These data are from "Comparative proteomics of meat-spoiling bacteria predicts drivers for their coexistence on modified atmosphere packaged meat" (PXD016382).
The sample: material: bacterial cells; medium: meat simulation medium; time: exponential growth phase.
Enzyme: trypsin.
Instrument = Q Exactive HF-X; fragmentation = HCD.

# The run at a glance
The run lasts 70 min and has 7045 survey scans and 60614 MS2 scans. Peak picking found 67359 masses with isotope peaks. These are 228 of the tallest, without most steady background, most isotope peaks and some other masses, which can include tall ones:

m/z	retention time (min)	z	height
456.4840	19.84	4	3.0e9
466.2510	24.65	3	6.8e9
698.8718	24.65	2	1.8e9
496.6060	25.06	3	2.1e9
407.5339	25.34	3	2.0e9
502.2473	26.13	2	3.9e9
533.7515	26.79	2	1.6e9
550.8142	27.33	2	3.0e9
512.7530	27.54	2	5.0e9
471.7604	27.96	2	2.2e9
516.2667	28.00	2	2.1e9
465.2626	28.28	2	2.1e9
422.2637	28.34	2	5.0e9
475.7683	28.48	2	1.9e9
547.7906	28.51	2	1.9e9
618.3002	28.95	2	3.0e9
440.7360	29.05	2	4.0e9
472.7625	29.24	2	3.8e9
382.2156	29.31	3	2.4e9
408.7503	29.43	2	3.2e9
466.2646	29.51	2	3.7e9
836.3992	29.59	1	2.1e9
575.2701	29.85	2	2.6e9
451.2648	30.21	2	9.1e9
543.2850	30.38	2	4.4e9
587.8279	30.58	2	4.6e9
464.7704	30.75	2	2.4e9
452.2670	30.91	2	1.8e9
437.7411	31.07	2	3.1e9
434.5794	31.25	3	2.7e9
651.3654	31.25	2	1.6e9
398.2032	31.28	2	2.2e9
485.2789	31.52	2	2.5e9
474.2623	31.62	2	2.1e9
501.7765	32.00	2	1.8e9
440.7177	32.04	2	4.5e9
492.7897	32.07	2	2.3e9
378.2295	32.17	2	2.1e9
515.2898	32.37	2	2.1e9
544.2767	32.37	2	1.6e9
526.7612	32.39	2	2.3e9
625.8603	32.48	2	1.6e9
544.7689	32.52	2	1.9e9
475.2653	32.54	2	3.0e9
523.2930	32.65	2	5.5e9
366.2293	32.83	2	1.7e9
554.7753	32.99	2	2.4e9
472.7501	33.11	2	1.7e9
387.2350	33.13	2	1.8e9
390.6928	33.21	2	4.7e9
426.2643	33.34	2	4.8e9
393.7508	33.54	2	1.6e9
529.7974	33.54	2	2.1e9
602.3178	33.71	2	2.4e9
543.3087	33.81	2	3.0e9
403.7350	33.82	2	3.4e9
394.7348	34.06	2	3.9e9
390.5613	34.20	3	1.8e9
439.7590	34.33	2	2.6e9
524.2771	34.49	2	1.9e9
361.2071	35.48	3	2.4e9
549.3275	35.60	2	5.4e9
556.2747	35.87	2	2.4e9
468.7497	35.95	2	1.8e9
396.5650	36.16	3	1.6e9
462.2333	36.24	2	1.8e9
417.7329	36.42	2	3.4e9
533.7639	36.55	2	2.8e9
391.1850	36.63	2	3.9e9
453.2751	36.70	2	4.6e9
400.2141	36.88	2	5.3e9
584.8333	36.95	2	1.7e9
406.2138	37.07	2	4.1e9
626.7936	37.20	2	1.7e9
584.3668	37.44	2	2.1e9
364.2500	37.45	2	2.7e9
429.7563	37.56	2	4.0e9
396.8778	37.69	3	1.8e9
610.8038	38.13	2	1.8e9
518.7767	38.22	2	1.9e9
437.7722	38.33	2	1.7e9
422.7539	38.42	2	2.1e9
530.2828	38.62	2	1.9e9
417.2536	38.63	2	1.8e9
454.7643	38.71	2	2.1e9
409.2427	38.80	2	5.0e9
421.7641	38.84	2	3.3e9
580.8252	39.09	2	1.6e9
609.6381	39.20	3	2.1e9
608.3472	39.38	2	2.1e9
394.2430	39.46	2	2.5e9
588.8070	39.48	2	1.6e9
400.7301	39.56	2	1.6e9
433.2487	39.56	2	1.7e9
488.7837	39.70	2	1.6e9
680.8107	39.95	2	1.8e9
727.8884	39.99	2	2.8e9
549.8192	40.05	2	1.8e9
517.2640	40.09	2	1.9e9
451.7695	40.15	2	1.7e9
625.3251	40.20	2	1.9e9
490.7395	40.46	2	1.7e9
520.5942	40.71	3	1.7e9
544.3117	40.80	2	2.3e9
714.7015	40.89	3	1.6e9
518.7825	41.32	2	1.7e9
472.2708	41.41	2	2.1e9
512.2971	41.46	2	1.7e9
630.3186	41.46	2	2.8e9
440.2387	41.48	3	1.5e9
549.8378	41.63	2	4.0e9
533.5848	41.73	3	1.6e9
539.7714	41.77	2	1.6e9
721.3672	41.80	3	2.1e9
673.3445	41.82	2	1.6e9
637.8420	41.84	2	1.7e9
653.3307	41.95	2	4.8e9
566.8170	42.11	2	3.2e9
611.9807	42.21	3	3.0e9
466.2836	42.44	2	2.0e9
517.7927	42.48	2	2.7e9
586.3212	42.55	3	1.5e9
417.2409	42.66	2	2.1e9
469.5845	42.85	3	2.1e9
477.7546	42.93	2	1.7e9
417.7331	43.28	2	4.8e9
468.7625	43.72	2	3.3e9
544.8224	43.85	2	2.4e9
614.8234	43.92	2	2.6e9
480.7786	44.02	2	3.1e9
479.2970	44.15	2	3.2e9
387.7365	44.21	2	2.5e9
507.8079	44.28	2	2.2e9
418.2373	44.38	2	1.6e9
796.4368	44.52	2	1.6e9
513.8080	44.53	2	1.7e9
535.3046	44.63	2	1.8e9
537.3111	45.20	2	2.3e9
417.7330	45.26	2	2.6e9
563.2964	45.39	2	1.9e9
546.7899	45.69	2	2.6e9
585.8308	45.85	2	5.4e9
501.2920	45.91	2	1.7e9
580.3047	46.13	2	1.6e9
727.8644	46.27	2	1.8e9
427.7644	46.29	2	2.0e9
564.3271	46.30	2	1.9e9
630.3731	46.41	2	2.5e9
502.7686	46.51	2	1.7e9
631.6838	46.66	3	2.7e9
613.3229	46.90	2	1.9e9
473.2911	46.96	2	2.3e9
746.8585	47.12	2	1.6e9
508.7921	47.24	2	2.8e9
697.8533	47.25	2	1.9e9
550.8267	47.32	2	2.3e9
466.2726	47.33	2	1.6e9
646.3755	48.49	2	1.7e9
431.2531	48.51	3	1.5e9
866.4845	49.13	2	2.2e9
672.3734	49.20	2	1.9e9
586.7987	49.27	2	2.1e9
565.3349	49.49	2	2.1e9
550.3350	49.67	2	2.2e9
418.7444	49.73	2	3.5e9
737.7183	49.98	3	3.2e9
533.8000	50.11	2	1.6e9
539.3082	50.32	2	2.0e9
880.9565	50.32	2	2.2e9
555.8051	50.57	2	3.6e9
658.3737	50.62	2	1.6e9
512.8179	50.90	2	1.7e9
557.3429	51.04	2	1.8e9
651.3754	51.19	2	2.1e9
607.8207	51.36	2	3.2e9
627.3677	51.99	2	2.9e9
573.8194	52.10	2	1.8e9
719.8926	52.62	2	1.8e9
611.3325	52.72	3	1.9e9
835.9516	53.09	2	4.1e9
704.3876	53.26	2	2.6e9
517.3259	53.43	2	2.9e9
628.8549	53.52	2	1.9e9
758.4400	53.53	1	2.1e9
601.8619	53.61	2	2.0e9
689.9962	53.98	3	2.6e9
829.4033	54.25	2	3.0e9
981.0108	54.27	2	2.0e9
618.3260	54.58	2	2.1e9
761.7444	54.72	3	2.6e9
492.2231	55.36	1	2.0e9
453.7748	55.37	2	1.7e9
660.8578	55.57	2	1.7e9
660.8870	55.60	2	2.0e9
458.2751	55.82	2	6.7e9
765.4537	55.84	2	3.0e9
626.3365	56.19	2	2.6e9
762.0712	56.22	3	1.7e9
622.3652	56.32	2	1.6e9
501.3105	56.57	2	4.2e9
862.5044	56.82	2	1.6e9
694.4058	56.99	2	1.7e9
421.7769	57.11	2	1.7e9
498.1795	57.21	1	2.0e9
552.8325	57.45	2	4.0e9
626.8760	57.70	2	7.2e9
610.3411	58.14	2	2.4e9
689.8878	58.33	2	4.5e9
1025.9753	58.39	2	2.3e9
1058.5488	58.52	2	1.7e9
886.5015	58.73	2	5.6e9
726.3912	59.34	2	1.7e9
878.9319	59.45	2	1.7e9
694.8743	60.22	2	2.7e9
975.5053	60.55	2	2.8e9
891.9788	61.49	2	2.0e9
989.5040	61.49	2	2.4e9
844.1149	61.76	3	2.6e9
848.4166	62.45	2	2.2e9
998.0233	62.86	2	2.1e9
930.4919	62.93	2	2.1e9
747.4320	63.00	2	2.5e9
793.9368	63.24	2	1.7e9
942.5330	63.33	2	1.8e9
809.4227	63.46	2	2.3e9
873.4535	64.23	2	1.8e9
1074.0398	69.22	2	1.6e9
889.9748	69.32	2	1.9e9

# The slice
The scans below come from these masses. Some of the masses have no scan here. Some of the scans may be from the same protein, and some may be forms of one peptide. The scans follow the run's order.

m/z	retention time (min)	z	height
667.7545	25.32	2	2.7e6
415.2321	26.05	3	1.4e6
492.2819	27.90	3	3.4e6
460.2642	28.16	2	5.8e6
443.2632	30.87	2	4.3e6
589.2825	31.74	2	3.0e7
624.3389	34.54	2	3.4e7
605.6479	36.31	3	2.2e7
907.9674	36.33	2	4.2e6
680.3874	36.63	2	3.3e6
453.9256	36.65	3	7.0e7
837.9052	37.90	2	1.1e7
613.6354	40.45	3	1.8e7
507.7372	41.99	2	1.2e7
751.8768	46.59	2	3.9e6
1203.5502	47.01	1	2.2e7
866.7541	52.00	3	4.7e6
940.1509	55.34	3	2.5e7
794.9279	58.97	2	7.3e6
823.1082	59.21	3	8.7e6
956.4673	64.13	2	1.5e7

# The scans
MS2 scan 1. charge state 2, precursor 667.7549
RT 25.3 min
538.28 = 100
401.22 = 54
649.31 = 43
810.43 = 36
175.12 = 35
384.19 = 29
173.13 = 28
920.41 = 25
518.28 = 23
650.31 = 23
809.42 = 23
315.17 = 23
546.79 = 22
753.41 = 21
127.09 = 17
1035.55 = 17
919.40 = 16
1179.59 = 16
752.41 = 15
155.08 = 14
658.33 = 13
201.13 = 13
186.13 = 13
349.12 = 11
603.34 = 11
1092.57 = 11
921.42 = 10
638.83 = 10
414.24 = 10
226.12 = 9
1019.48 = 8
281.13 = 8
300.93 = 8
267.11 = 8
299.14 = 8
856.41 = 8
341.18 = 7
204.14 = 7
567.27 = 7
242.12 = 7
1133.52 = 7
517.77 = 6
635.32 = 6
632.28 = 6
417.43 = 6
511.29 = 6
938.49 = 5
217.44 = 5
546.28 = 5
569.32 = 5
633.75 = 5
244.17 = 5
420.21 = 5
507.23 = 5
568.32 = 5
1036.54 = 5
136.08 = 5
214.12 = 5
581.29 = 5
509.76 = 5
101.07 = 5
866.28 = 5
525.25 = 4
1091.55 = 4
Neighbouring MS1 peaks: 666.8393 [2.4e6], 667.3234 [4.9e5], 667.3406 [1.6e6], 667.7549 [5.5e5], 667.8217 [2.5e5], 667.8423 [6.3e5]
Proposed peptide: no confident match

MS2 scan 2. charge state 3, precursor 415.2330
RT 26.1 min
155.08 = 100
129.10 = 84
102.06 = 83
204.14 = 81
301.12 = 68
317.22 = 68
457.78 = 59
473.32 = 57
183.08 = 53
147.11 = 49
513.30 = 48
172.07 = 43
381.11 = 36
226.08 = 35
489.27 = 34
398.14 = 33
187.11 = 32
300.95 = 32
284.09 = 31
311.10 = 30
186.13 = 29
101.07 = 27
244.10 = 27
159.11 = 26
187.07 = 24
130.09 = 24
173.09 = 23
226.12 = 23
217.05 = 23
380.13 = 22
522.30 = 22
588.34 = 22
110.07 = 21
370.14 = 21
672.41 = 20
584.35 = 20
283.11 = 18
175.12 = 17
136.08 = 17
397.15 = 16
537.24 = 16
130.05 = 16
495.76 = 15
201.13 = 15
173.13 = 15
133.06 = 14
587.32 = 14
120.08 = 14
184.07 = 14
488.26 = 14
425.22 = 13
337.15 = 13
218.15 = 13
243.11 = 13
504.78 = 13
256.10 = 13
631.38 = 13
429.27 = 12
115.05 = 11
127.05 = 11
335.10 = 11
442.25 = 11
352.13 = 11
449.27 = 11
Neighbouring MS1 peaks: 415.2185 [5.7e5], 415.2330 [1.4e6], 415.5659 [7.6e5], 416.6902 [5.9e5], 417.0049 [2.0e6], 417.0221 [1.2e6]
Proposed peptide: EAEGK[Carbamidomethyl]AQGVLGK (medium)
Peak assignments: y1-H2O at 129.10, a1 at 102.06, y2 at 204.14, y3 at 317.22, y9 2+ at 457.78, y5 at 473.32, b2-H2O at 183.08, y1 at 147.11, y10-H2O 2+ at 513.30, y2-NH3 at 187.11, y2-H2O at 186.13, imm(Q) at 101.07, y3 2+ at 159.11, y1-NH3 at 130.09, a2 at 173.09, y10 2+ at 522.30, y7 at 672.41, y6-NH3 at 584.35, y8 2+ at 429.27, int GK[Carbamidomethyl]AQ at 442.25, y9-NH3 2+ at 449.27

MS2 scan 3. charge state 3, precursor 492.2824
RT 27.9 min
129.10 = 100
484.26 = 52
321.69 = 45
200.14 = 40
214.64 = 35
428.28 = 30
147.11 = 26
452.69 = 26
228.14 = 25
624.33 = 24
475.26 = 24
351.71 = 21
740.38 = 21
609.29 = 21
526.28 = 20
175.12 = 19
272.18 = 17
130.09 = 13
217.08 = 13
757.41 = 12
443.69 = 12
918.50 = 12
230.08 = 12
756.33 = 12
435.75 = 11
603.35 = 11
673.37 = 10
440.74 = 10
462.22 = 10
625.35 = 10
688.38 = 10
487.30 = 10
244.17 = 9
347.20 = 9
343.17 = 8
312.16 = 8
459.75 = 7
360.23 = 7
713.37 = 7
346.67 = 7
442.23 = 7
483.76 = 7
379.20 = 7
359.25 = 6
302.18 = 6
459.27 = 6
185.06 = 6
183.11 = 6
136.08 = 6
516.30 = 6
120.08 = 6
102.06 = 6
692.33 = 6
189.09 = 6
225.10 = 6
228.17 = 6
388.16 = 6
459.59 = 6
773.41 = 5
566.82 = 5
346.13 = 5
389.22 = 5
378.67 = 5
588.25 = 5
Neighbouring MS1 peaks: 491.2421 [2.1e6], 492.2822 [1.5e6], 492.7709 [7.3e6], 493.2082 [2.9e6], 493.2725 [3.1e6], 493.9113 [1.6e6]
Proposed peptide: VKDTITDVKDNVK (high)
Peak assignments: y1-H2O at 129.10, y1 at 147.11, y11 2+ at 624.33, y4 at 475.26, y6 2+ at 351.71, y1-NH3 at 130.09, y8 at 918.50, y5 at 603.35, y12 2+ at 688.38, y8 2+ at 459.75, y3 at 360.23, y5 2+ at 302.18, y9 2+ at 516.30, b2 at 228.17, b7 at 773.41, y10 2+ at 566.82
Apparently also in the isolation window: SHYAESQGEQALR/3 at m/z 492.57, with y1 at 175.12, b2 at 225.10, y3 at 359.25, b3 at 388.16, y4 at 487.30, b5 at 588.25, y6 at 673.37

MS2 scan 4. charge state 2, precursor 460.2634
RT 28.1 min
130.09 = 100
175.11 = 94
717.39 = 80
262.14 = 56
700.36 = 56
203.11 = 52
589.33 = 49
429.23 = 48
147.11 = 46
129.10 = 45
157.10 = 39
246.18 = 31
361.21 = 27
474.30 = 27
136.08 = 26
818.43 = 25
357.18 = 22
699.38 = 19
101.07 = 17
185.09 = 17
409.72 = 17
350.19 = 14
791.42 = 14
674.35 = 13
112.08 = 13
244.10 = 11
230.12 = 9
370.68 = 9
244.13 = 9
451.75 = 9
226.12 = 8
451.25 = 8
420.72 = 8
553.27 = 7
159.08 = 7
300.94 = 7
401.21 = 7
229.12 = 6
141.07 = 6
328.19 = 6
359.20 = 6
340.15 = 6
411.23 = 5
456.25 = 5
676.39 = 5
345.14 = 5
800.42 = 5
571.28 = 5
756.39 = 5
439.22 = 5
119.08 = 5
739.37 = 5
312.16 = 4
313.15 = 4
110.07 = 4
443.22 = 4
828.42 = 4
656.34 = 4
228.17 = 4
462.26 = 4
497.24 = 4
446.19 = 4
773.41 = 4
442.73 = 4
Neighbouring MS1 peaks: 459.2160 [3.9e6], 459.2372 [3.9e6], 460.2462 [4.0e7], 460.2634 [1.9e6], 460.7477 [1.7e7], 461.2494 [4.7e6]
Proposed peptide: KDTITDVK (high)
Peak assignments: y1-NH3 at 130.09, y1 at 147.11, y1-H2O at 129.10, y2 at 246.18, y3 at 361.21, y7 at 791.42, b6 at 674.35, b2 at 244.13, parent-NH3 2+ at 451.75, b2-H2O at 226.12, y6 at 676.39, y2-H2O at 228.17, y4 at 462.26, b7 at 773.41

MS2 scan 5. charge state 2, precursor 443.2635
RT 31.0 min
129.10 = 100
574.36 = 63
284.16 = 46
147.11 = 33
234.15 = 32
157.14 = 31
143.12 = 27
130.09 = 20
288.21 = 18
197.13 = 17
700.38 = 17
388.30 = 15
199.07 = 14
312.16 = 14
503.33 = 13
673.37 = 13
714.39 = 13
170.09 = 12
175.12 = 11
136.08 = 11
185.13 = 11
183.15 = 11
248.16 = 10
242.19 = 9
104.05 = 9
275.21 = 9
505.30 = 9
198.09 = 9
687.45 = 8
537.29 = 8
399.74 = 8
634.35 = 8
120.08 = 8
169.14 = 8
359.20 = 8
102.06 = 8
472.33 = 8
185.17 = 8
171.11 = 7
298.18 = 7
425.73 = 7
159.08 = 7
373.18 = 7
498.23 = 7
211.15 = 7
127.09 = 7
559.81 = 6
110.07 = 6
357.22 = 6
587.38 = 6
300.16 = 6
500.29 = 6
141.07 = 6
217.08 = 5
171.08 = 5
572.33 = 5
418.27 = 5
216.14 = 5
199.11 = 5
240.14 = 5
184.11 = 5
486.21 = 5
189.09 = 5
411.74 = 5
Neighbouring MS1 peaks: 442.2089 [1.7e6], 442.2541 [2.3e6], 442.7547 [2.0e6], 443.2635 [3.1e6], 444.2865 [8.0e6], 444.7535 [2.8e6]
Proposed peptide: D[Dehydrated]TIADLKK (low); or DT[Dehydrated]IADLKK (low)
The doubt is over which residue is modified.
Peak assignments for the first candidate: y1-H2O at 129.10, y5 at 574.36, a3 at 284.16, y1 at 147.11, y1-NH3 at 130.09, y3 at 388.30, b2 at 199.07, b3 at 312.16, y4 at 503.33, y2 at 275.21, y6 at 687.45, b5 at 498.23, int DLK at 357.22, int IAD at 300.16, a2 at 171.08

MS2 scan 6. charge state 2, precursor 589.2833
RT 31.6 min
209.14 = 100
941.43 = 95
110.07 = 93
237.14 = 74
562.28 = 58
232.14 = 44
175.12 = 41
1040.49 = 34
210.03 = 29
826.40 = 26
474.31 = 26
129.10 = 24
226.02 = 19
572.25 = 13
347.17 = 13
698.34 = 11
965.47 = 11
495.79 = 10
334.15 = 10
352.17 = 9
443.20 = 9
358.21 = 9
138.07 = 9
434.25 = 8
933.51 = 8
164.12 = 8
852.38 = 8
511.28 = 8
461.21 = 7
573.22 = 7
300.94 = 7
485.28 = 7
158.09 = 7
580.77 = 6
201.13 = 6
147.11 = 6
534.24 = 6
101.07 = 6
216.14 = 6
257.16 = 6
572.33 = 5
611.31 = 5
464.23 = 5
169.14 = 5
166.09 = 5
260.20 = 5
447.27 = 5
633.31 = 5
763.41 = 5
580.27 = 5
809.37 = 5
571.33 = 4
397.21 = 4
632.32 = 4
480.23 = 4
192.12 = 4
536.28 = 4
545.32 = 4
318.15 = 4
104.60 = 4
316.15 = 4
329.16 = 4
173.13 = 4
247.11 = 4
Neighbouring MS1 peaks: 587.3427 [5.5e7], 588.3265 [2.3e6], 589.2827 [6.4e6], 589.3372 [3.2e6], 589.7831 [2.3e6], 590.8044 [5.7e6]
Proposed peptide: HVDQSFGMTR (high)
Peak assignments: a2 at 209.14, y8 at 941.43, imm(H) at 110.07, b2 at 237.14, y1 at 175.12, y9 at 1040.49, y7 at 826.40, y6 at 698.34, b3-H2O at 334.15, b3 at 352.17, y1-NH3 at 158.09, parent-NH3 2+ at 580.77, imm(Q) at 101.07, y5 at 611.31, y4 at 464.23, parent-H2O 2+ at 580.27, y7-NH3 at 809.37, b4 at 480.23

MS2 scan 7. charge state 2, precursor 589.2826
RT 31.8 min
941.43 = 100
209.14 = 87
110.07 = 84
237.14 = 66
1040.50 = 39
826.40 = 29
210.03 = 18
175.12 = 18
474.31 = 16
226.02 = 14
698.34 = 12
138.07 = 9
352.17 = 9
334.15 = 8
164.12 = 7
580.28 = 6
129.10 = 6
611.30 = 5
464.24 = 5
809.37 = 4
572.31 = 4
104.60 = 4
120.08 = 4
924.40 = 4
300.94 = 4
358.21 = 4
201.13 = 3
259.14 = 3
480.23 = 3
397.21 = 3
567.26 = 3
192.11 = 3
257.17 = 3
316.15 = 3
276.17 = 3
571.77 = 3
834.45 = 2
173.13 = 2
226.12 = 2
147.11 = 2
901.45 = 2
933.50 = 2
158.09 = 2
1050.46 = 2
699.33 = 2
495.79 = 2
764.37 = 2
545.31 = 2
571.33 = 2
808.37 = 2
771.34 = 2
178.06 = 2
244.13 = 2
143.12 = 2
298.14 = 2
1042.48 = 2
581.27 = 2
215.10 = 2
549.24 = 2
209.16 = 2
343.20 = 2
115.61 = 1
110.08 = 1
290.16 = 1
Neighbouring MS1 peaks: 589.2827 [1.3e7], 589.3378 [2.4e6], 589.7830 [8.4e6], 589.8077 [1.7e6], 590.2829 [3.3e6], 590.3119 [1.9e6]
The same precursor as scan 6 and at about the same time. Recurring here: that scan's b4, y1, y4, y5, y6, y7, y8 and y9.
Proposed peptide: HVDQSFGMTR (high)
Peak assignments: y8 at 941.43, a2 at 209.14, imm(H) at 110.07, b2 at 237.14, y9 at 1040.50, y7 at 826.40, y1 at 175.12, y6 at 698.34, b3 at 352.17, b3-H2O at 334.15, parent-H2O 2+ at 580.28, y5 at 611.30, y4 at 464.24, y7-NH3 at 809.37, imm(F) at 120.08, y8-NH3 at 924.40, y2-NH3 at 259.14, b4 at 480.23, b5 at 567.26, y2 at 276.17, y1-NH3 at 158.09, int VD at 215.10, b5-H2O at 549.24

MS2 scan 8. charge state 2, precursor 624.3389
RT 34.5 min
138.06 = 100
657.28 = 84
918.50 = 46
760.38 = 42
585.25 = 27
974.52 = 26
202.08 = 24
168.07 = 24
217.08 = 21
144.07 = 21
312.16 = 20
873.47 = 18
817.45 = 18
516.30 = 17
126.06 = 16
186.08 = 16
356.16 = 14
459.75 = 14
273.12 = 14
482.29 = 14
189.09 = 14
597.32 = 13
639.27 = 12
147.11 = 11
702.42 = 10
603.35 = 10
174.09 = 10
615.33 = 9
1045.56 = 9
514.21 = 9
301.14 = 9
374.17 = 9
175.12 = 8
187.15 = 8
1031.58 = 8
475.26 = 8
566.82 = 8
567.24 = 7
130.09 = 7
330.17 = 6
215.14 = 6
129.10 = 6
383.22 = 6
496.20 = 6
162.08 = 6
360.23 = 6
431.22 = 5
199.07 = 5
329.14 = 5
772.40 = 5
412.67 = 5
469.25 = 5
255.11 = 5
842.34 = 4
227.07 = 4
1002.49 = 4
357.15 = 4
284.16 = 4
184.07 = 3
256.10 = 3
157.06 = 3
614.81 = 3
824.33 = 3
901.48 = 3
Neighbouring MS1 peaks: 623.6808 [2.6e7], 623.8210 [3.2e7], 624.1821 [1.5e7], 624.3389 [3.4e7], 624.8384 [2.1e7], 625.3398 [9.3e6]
Relative to scan 3, this peptide measures about 227.16 Da lighter. The peaks in common include that scan's y1, y3, y4, y5, y8, y8 2+, y9 2+ and y10 2+.
Proposed peptide: DTITDVKDNVK (high)
Peak assignments: y8 at 918.50, b2 at 217.08, b3-H2O at 312.16, y7 at 817.45, y9 2+ at 516.30, y8 2+ at 459.75, a2 at 189.09, y1 at 147.11, y6 at 702.42, y5 at 603.35, parent-H2O 2+ at 615.33, y9 at 1031.58, y4 at 475.26, y10 2+ at 566.82, y1-NH3 at 130.09, b3 at 330.17, y1-H2O at 129.10, y3 at 360.23, b4 at 431.22, b2-H2O at 199.07, b9 at 1002.49, y8-NH3 at 901.48
Apparently also in the isolation window: NSATIYDVAHR/2 at m/z 623.82, with y1 at 175.12, b2 at 202.08, b3 at 273.12, b4 at 374.17, y3 at 383.22, y4 at 482.29, y5 at 597.32, y6 at 760.38, y7 at 873.47, y8 at 974.52, y9 at 1045.56

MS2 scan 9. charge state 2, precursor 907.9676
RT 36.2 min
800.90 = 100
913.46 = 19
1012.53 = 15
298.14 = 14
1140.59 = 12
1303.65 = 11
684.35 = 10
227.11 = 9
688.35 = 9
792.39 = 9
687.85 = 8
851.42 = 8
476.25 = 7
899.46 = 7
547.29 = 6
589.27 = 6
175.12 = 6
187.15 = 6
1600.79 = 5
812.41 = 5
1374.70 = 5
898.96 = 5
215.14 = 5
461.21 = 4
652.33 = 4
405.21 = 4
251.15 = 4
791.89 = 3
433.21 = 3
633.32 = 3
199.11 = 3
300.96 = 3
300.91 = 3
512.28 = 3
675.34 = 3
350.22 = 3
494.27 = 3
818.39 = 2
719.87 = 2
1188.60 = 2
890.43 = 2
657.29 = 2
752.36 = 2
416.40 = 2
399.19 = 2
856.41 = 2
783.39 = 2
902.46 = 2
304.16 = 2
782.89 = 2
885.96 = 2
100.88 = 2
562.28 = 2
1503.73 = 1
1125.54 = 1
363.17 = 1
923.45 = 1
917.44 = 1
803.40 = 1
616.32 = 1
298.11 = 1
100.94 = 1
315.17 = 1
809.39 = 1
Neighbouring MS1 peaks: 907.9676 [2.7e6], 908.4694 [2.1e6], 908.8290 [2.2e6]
Proposed peptide: LTPEAYQVTQHAATER (high)
Peak assignments: y14 2+ at 800.90, y8 at 913.46, y9 at 1012.53, int PEA at 298.14, y10 at 1140.59, y11 at 1303.65, y6 at 684.35, int PE at 227.11, y12 2+ iso1 at 688.35, y14-NH3 2+ at 792.39, y12 2+ at 687.85, y15 2+ at 851.42, y4 at 476.25, parent-NH3 2+ at 899.46, y5 at 547.29, int PEAYQ at 589.27, y1 at 175.12, a2 at 187.15, y14 at 1600.79, y7 at 812.41, y12 at 1374.70, parent-H2O 2+ at 898.96, b2 at 215.14, int PEAY at 461.21, y11 2+ at 652.33, y3 at 405.21, y14-H2O 2+ at 791.89, int TP at 199.11, b5 at 512.28, b6 at 675.34, b5-H2O at 494.27, y13 2+ at 752.36, int TPEA at 399.19, b8 at 902.46, y2 at 304.16, y10-NH3 2+ at 562.28, y13 at 1503.73, int AYQ at 363.17, b7 at 803.40

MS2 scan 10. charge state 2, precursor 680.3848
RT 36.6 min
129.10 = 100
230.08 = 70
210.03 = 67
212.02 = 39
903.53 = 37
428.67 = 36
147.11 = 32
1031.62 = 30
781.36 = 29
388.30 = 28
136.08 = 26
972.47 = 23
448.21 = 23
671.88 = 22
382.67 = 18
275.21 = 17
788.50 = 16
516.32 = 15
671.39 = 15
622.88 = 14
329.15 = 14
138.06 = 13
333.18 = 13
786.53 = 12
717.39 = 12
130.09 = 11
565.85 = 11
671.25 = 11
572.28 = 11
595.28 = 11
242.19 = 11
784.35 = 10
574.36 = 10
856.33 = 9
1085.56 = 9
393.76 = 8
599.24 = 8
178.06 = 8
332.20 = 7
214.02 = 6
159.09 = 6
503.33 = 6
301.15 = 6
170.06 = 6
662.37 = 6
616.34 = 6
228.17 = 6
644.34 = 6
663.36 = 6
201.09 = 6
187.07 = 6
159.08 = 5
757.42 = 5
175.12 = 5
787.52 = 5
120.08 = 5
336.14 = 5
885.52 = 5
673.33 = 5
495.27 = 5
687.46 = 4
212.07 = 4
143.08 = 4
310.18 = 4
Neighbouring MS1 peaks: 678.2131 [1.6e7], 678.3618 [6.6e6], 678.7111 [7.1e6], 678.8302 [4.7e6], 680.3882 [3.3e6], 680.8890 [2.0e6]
Proposed peptide: DNVKDTIADLKK (high)
Peak assignments: y1-H2O at 129.10, b2 at 230.08, y8 at 903.53, y1 at 147.11, y9 at 1031.62, y3 at 388.30, b9 at 972.47, parent-NH3 2+ at 671.88, y2 at 275.21, y7 at 788.50, y9 2+ at 516.32, parent-H2O 2+ at 671.39, y11 2+ at 622.88, b3 at 329.15, y1-NH3 at 130.09, y10 2+ at 565.85, b5 at 572.28, y5 at 574.36, b10 at 1085.56, y4 at 503.33, a3 at 301.15, y8-H2O at 885.52, y6 at 687.46, b2-H2O at 212.07

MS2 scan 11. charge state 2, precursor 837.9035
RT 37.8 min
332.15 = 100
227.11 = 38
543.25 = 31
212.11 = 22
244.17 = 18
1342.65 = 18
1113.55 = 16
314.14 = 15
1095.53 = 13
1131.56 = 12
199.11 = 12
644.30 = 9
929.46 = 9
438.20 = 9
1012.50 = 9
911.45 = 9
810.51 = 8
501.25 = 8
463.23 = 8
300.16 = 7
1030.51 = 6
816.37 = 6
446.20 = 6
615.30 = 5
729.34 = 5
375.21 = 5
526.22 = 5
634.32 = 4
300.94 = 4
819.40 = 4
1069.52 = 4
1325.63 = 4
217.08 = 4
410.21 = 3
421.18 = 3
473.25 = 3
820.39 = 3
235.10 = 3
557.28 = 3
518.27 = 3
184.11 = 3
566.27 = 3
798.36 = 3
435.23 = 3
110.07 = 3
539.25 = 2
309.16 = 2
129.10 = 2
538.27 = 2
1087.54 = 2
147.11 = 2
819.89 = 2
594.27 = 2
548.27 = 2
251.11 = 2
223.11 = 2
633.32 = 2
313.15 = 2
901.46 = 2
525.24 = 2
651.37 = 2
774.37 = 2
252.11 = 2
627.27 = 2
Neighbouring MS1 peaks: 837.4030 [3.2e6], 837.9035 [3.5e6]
Proposed peptide: SYIHNNSLTTPNPES picked at isotope +1 (high)
Peak assignments: y3 at 332.15, int PE at 227.11, y5 at 543.25, int PN at 212.11, b12 at 1342.65, b10-H2O at 1113.55, y3-H2O at 314.14, b10 at 1131.56, int TP at 199.11, y6 at 644.30, b8 at 929.46, int PNPE at 438.20, b9-H2O at 1012.50, b8-H2O at 911.45, b4 at 501.25, int TTP at 300.16, b9 at 1030.51, b7 at 816.37, y4 at 446.20, b5 at 615.30, b6 at 729.34, y5-NH3 at 526.22, b12-NH3 at 1325.63, y2-H2O at 217.08, int TPNP at 410.21, y2 at 235.10, b10-H2O 2+ at 557.28, int PN-CO at 184.11, b7-H2O at 798.36, imm(H) at 110.07, b2 at 251.11, a2 at 223.11, int TPN at 313.15, a8 at 901.46, y5-H2O at 525.24, int HN at 252.11, y6-NH3 at 627.27

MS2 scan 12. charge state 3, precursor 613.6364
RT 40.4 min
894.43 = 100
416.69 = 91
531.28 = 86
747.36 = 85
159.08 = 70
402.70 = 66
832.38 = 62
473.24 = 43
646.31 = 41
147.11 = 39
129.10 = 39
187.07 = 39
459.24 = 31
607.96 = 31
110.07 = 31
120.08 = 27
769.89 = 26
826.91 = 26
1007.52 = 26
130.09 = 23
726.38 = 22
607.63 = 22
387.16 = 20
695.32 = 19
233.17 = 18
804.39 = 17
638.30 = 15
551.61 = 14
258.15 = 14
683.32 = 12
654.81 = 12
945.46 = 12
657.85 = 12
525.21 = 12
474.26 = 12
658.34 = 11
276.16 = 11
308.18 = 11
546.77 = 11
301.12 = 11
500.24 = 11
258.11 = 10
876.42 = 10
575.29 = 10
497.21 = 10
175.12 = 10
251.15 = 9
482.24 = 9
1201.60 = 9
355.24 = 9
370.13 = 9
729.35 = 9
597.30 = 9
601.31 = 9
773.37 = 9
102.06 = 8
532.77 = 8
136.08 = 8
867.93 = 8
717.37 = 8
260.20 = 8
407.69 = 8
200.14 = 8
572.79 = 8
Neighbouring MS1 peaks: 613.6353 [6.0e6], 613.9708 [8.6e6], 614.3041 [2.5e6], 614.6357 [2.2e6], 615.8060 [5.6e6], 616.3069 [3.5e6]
Proposed peptide: DANSHLGHLFTDGPTEK (high)
Peak assignments: y8 at 894.43, b8 2+ at 416.69, y5 at 531.28, y7 at 747.36, a2 at 159.08, b8 at 832.38, b9 2+ at 473.24, y6 at 646.31, y1 at 147.11, y1-H2O at 129.10, b2 at 187.07, parent-NH3 3+ at 607.96, imm(H) at 110.07, imm(F) at 120.08, y14 2+ at 769.89, y15 2+ at 826.91, y9 at 1007.52, y1-NH3 at 130.09, y13 2+ at 726.38, parent-H2O 3+ at 607.63, b7 at 695.32, a8 at 804.39, b6 at 638.30, y15 3+ at 551.61, y2-H2O at 258.15, b13 2+ at 683.32, b12 2+ at 654.81, b9 at 945.46, y12 2+ at 657.85, b5 at 525.21, y4 at 474.26, y2 at 276.16, int HLG at 308.18, b10 2+ at 546.77, b3 at 301.12, y8-H2O at 876.42, y16 3+ at 575.29, a5 at 497.21, int HL at 251.15, y11 at 1201.60, y7-H2O at 729.35, b15-H2O 2+ at 773.37, imm(E) at 102.06, y13-H2O 2+ at 717.37, b8-H2O 2+ at 407.69, y10 2+ at 572.79

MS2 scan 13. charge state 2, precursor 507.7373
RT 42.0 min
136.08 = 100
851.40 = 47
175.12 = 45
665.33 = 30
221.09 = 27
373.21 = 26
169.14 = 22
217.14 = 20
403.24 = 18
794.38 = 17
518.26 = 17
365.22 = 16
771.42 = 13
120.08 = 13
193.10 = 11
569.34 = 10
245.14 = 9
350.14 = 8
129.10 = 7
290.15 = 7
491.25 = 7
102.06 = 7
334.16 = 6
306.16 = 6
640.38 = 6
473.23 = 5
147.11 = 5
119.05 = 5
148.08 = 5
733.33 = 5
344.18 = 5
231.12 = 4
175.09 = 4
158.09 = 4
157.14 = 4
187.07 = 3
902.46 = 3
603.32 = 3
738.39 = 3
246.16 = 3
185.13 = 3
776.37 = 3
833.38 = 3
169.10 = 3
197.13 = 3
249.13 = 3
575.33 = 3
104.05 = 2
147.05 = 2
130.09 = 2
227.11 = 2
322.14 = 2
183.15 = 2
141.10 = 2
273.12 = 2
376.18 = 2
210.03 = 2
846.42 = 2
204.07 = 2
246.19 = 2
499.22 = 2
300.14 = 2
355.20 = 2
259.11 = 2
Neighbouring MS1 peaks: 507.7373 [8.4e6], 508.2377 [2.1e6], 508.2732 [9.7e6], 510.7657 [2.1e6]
Proposed peptide: YGEFDIDR (high)
Peak assignments: imm(Y) at 136.08, y7 at 851.40, y1 at 175.12, y5 at 665.33, b2 at 221.09, y3 at 403.24, y6 at 794.38, y4 at 518.26, imm(F) at 120.08, a2 at 193.10, b3 at 350.14, y2 at 290.15, imm(E) at 102.06, y1-NH3 at 158.09, int GE at 187.07, y6-H2O at 776.37, y7-H2O at 833.38, a3 at 322.14, y2-NH3 at 273.12, parent-NH3 2+ at 499.22
Apparently also in the isolation window: LMMAPVPEK/2 at m/z 508.27, with y1 at 147.11, b2 at 245.14, y3 at 373.21, b3 at 376.18, y5 at 569.34, y6 at 640.38, y7 at 771.42, y8 at 902.46

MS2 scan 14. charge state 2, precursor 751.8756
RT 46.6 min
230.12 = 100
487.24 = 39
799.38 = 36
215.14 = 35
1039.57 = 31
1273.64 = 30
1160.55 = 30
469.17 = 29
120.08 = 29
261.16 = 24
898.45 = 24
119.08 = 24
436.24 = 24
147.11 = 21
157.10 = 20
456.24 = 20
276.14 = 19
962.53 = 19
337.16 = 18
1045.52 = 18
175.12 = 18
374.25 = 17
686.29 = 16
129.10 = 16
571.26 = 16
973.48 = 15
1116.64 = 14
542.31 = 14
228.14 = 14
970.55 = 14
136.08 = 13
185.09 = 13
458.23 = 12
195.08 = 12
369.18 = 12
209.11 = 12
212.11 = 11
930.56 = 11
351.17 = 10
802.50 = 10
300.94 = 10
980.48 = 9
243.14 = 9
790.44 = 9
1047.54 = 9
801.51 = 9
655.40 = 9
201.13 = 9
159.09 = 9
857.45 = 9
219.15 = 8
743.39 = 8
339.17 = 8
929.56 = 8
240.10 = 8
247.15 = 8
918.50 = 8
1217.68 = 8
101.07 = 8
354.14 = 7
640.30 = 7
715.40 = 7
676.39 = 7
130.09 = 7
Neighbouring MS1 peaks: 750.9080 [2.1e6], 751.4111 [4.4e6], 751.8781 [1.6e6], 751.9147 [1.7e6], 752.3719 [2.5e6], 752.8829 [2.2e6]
Proposed peptide: TQIDFVLDDGSHR (high)
Peak assignments: b2 at 230.12, y7 at 799.38, y11 at 1273.64, y10 at 1160.55, imm(F) at 120.08, y8 at 898.45, y4 at 456.24, y9 at 1045.52, y1 at 175.12, y6 at 686.29, y5 at 571.26, b4 at 458.23, b2-H2O at 212.11, imm(Q) at 101.07

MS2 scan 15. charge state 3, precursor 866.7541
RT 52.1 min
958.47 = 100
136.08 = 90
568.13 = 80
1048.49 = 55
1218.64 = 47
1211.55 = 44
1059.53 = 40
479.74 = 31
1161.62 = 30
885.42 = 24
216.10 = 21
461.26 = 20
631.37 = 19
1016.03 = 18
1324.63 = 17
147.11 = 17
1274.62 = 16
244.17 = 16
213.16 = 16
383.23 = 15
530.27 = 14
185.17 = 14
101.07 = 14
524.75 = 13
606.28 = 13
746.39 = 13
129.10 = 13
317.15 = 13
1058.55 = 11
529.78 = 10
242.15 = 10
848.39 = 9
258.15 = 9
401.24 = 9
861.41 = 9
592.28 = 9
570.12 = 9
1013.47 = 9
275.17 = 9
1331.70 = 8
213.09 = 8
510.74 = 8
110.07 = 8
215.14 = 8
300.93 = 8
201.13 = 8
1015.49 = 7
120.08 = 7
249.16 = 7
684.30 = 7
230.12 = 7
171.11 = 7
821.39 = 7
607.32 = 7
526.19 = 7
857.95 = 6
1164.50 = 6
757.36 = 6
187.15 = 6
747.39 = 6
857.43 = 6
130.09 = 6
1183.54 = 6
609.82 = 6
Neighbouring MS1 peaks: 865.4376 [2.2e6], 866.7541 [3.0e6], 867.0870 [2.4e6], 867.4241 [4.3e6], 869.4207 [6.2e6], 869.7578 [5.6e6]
Proposed peptide: ITEHFEQYYLSQTPDDGLWQK (high)
Peak assignments: y8 at 958.47, imm(Y) at 136.08, b8 at 1048.49, b9 at 1211.55, y9 at 1059.53, y8 2+ at 479.74, b7 at 885.42, int SQ at 216.10, y3 at 461.26, y5 at 631.37, b10 at 1324.63, y1 at 147.11, y11 at 1274.62, y9 2+ at 530.27, imm(Q) at 101.07, b8 2+ at 524.75, b9 2+ at 606.28, y6 at 746.39, y1-H2O at 129.10, int SQT at 317.15, y2-NH3 at 258.15, y2 at 275.17, int PD at 213.09, imm(H) at 110.07, b2 at 215.14, int LS at 201.13, imm(F) at 120.08, int PDDGLW at 684.30, int QT at 230.12, int GL at 171.11, b6 at 757.36, a2 at 187.15, y1-NH3 at 130.09

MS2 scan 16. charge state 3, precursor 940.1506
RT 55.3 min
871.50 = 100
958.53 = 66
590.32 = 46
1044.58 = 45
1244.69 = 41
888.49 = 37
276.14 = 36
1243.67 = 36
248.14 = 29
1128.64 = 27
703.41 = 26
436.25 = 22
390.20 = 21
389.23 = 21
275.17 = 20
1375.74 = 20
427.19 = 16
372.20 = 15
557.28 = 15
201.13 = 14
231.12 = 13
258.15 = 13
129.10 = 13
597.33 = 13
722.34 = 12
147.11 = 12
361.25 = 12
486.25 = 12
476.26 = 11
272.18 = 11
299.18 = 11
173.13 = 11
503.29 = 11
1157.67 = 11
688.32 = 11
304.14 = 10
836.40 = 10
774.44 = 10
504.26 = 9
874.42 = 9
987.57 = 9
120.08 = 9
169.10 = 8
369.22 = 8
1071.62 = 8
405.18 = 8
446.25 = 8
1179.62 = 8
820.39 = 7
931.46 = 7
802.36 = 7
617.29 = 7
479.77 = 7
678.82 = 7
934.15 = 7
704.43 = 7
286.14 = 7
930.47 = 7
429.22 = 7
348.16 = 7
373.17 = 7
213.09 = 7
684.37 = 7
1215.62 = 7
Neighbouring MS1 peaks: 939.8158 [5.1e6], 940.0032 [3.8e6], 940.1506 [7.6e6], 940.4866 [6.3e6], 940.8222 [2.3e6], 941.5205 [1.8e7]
Proposed peptide: none found

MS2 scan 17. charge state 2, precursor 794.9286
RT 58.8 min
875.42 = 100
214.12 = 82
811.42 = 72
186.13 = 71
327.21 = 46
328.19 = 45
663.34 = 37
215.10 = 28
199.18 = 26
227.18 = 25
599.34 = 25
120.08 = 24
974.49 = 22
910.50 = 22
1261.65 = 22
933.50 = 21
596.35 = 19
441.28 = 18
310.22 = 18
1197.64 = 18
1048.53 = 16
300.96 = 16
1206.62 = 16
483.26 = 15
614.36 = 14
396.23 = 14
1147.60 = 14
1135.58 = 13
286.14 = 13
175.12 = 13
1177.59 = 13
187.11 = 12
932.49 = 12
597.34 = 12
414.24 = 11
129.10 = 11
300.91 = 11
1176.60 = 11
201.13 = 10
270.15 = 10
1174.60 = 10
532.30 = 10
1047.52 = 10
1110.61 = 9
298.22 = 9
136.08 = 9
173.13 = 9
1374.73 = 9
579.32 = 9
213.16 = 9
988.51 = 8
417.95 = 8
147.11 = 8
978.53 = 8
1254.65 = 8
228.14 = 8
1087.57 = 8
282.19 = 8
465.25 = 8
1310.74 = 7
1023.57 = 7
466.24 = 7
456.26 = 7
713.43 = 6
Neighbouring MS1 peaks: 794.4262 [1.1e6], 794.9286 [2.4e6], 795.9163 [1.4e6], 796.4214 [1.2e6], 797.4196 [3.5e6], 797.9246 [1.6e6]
Proposed peptide: none found

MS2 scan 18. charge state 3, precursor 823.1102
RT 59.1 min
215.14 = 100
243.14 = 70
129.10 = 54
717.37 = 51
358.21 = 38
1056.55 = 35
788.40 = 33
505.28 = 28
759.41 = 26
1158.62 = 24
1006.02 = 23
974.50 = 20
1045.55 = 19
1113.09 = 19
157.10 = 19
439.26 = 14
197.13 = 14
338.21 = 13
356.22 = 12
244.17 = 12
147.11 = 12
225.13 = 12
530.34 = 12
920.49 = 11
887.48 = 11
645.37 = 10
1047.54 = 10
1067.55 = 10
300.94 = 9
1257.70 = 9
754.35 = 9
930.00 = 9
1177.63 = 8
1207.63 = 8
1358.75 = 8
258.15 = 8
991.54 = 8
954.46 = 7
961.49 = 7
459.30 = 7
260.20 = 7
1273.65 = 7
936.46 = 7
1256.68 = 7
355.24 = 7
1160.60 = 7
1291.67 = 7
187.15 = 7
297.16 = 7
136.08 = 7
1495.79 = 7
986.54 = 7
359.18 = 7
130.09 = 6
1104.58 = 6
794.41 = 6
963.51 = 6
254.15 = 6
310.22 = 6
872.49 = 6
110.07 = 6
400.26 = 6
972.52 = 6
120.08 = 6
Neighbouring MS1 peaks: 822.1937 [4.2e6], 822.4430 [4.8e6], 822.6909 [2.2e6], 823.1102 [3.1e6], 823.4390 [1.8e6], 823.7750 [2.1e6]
Proposed peptide: EIITGDTEIHTVLASVAPDFPNK (high)
Peak assignments: a2 at 215.14, b2 at 243.14, y1-H2O at 129.10, y6 at 717.37, y3 at 358.21, y20 2+ at 1056.55, y7 at 788.40, y4 at 505.28, y19 2+ at 1006.02, y9 at 974.50, y10 at 1045.55, y21 2+ at 1113.09, b4-H2O at 439.26, b3-H2O at 338.21, b3 at 356.22, y1 at 147.11, b2-H2O at 225.13, y8 at 887.48, y20-H2O 2+ at 1047.54, y12 at 1257.70, y13 at 1358.75, int ASV at 258.15, b12-H2O at 1291.67, int FPN at 359.18, y1-NH3 at 130.09, y21-NH3 2+ at 1104.58, imm(H) at 110.07, imm(F) at 120.08

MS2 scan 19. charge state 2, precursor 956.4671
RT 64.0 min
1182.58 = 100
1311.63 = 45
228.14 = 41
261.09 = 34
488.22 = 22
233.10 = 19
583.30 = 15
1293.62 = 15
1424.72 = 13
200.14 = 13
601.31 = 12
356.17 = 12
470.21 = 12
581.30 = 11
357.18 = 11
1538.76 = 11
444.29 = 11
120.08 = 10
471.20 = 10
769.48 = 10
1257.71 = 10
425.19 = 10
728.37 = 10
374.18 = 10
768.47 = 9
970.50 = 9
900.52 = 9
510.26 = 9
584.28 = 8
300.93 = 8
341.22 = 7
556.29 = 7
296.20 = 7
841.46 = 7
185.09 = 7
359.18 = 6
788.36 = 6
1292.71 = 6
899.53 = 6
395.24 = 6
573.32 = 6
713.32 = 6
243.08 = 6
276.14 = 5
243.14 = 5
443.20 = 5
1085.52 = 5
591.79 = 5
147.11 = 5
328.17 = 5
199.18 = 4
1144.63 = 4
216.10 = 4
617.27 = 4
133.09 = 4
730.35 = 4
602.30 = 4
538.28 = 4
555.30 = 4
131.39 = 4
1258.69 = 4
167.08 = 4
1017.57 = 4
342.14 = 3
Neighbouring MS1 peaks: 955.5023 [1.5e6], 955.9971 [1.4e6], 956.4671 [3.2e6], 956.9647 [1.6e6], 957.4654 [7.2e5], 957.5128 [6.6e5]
Proposed peptide: EMLNIEPDELFADTFK (high)
Peak assignments: y10 at 1182.58, y11 at 1311.63, int LN at 228.14, b2 at 261.09, b4 at 488.22, a2 at 233.10, b5-H2O at 583.30, y11-H2O at 1293.62, y12 at 1424.72, int LN-CO at 200.14, b5 at 601.31, b3-H2O at 356.17, b4-H2O at 470.21, y5 at 581.30, int NIE at 357.18, y13 at 1538.76, imm(F) at 120.08, b4-NH3 at 471.20, y6 at 728.37, b3 at 374.18, y8 at 970.50, y4 at 510.26, b5-NH3 at 584.28, int LNI at 341.22, y7 at 841.46, int MLN at 359.18, y3 at 395.24, a5 at 573.32, b6-NH3 at 713.32, b2-H2O at 243.08, int IE at 243.14, y9 at 1085.52, y10 2+ at 591.79, y1 at 147.11, b6 at 730.35, int EPD at 342.14

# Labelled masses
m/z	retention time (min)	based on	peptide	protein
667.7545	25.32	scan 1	unassigned	-
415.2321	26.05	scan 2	EAEGK[Carbamidomethyl]AQGVLGK (uncertain)	CsbD family protein (A0A9Q3XVX8), if the peptide is right
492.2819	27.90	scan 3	VKDTITDVKDNVK	CsbD family protein (A0A9Q3XVX8)
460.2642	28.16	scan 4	KDTITDVK	CsbD family protein (A0A9Q3XVX8)
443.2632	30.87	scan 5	D[Dehydrated]TIADLKK (site uncertain)	CsbD family protein (A0A9Q3XVX8)
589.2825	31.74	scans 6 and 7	HVDQSFGMTR	msrB
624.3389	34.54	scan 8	DTITDVKDNVK	CsbD family protein (A0A9Q3XVX8)
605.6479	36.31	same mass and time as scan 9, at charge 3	LTPEAYQVTQHAATER	msrB
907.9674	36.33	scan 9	LTPEAYQVTQHAATER	msrB
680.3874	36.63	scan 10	DNVKDTIADLKK	CsbD family protein (A0A9Q3XVX8)
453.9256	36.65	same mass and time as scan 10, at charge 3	DNVKDTIADLKK	CsbD family protein (A0A9Q3XVX8)
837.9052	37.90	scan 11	SYIHNNSLTTPNPES picked at isotope +1	Deoxyguanosinetriphosphate triphosphohydrolase (A0ABM9V0U4)
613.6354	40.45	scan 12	DANSHLGHLFTDGPTEK	msrB
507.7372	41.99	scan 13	YGEFDIDR	Deoxyguanosinetriphosphate triphosphohydrolase (A0ABM9V0U4)
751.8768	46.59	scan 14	TQIDFVLDDGSHR	Deoxyguanosinetriphosphate triphosphohydrolase (A0ABM9V0U4)
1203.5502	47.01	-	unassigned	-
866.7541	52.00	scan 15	ITEHFEQYYLSQTPDDGLWQK	Deoxyguanosinetriphosphate triphosphohydrolase (A0ABM9V0U4)
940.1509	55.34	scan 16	unassigned	-
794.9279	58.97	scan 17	unassigned	-
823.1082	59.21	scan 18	EIITGDTEIHTVLASVAPDFPNK	Deoxyguanosinetriphosphate triphosphohydrolase (A0ABM9V0U4)
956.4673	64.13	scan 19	EMLNIEPDELFADTFK	Deoxyguanosinetriphosphate triphosphohydrolase (A0ABM9V0U4)

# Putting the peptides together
- Scans 3, 4, 5, 8 and 10: 5 peptides of CsbD family protein (C122C_0594, A0A9Q3XVX8). These scans cover residues 44-64 of its 68 residues. Scan 2 may belong here too.
- Scans 6, 7, 9 and 12: 3 peptides of peptide-methionine (R)-S-oxide reductase (msrB, A0A9Q3SWK8). These scans cover residues 13-28, 80-89 and 96-112 of its 145 residues.
- Scans 11, 13, 14, 15, 18 and 19: 6 peptides of Deoxyguanosinetriphosphate triphosphohydrolase (C122C_1981, A0ABM9V0U4). These scans cover residues 73-93, 131-153, 194-201, 379-391, 418-433 and 437-451 of its 451 residues.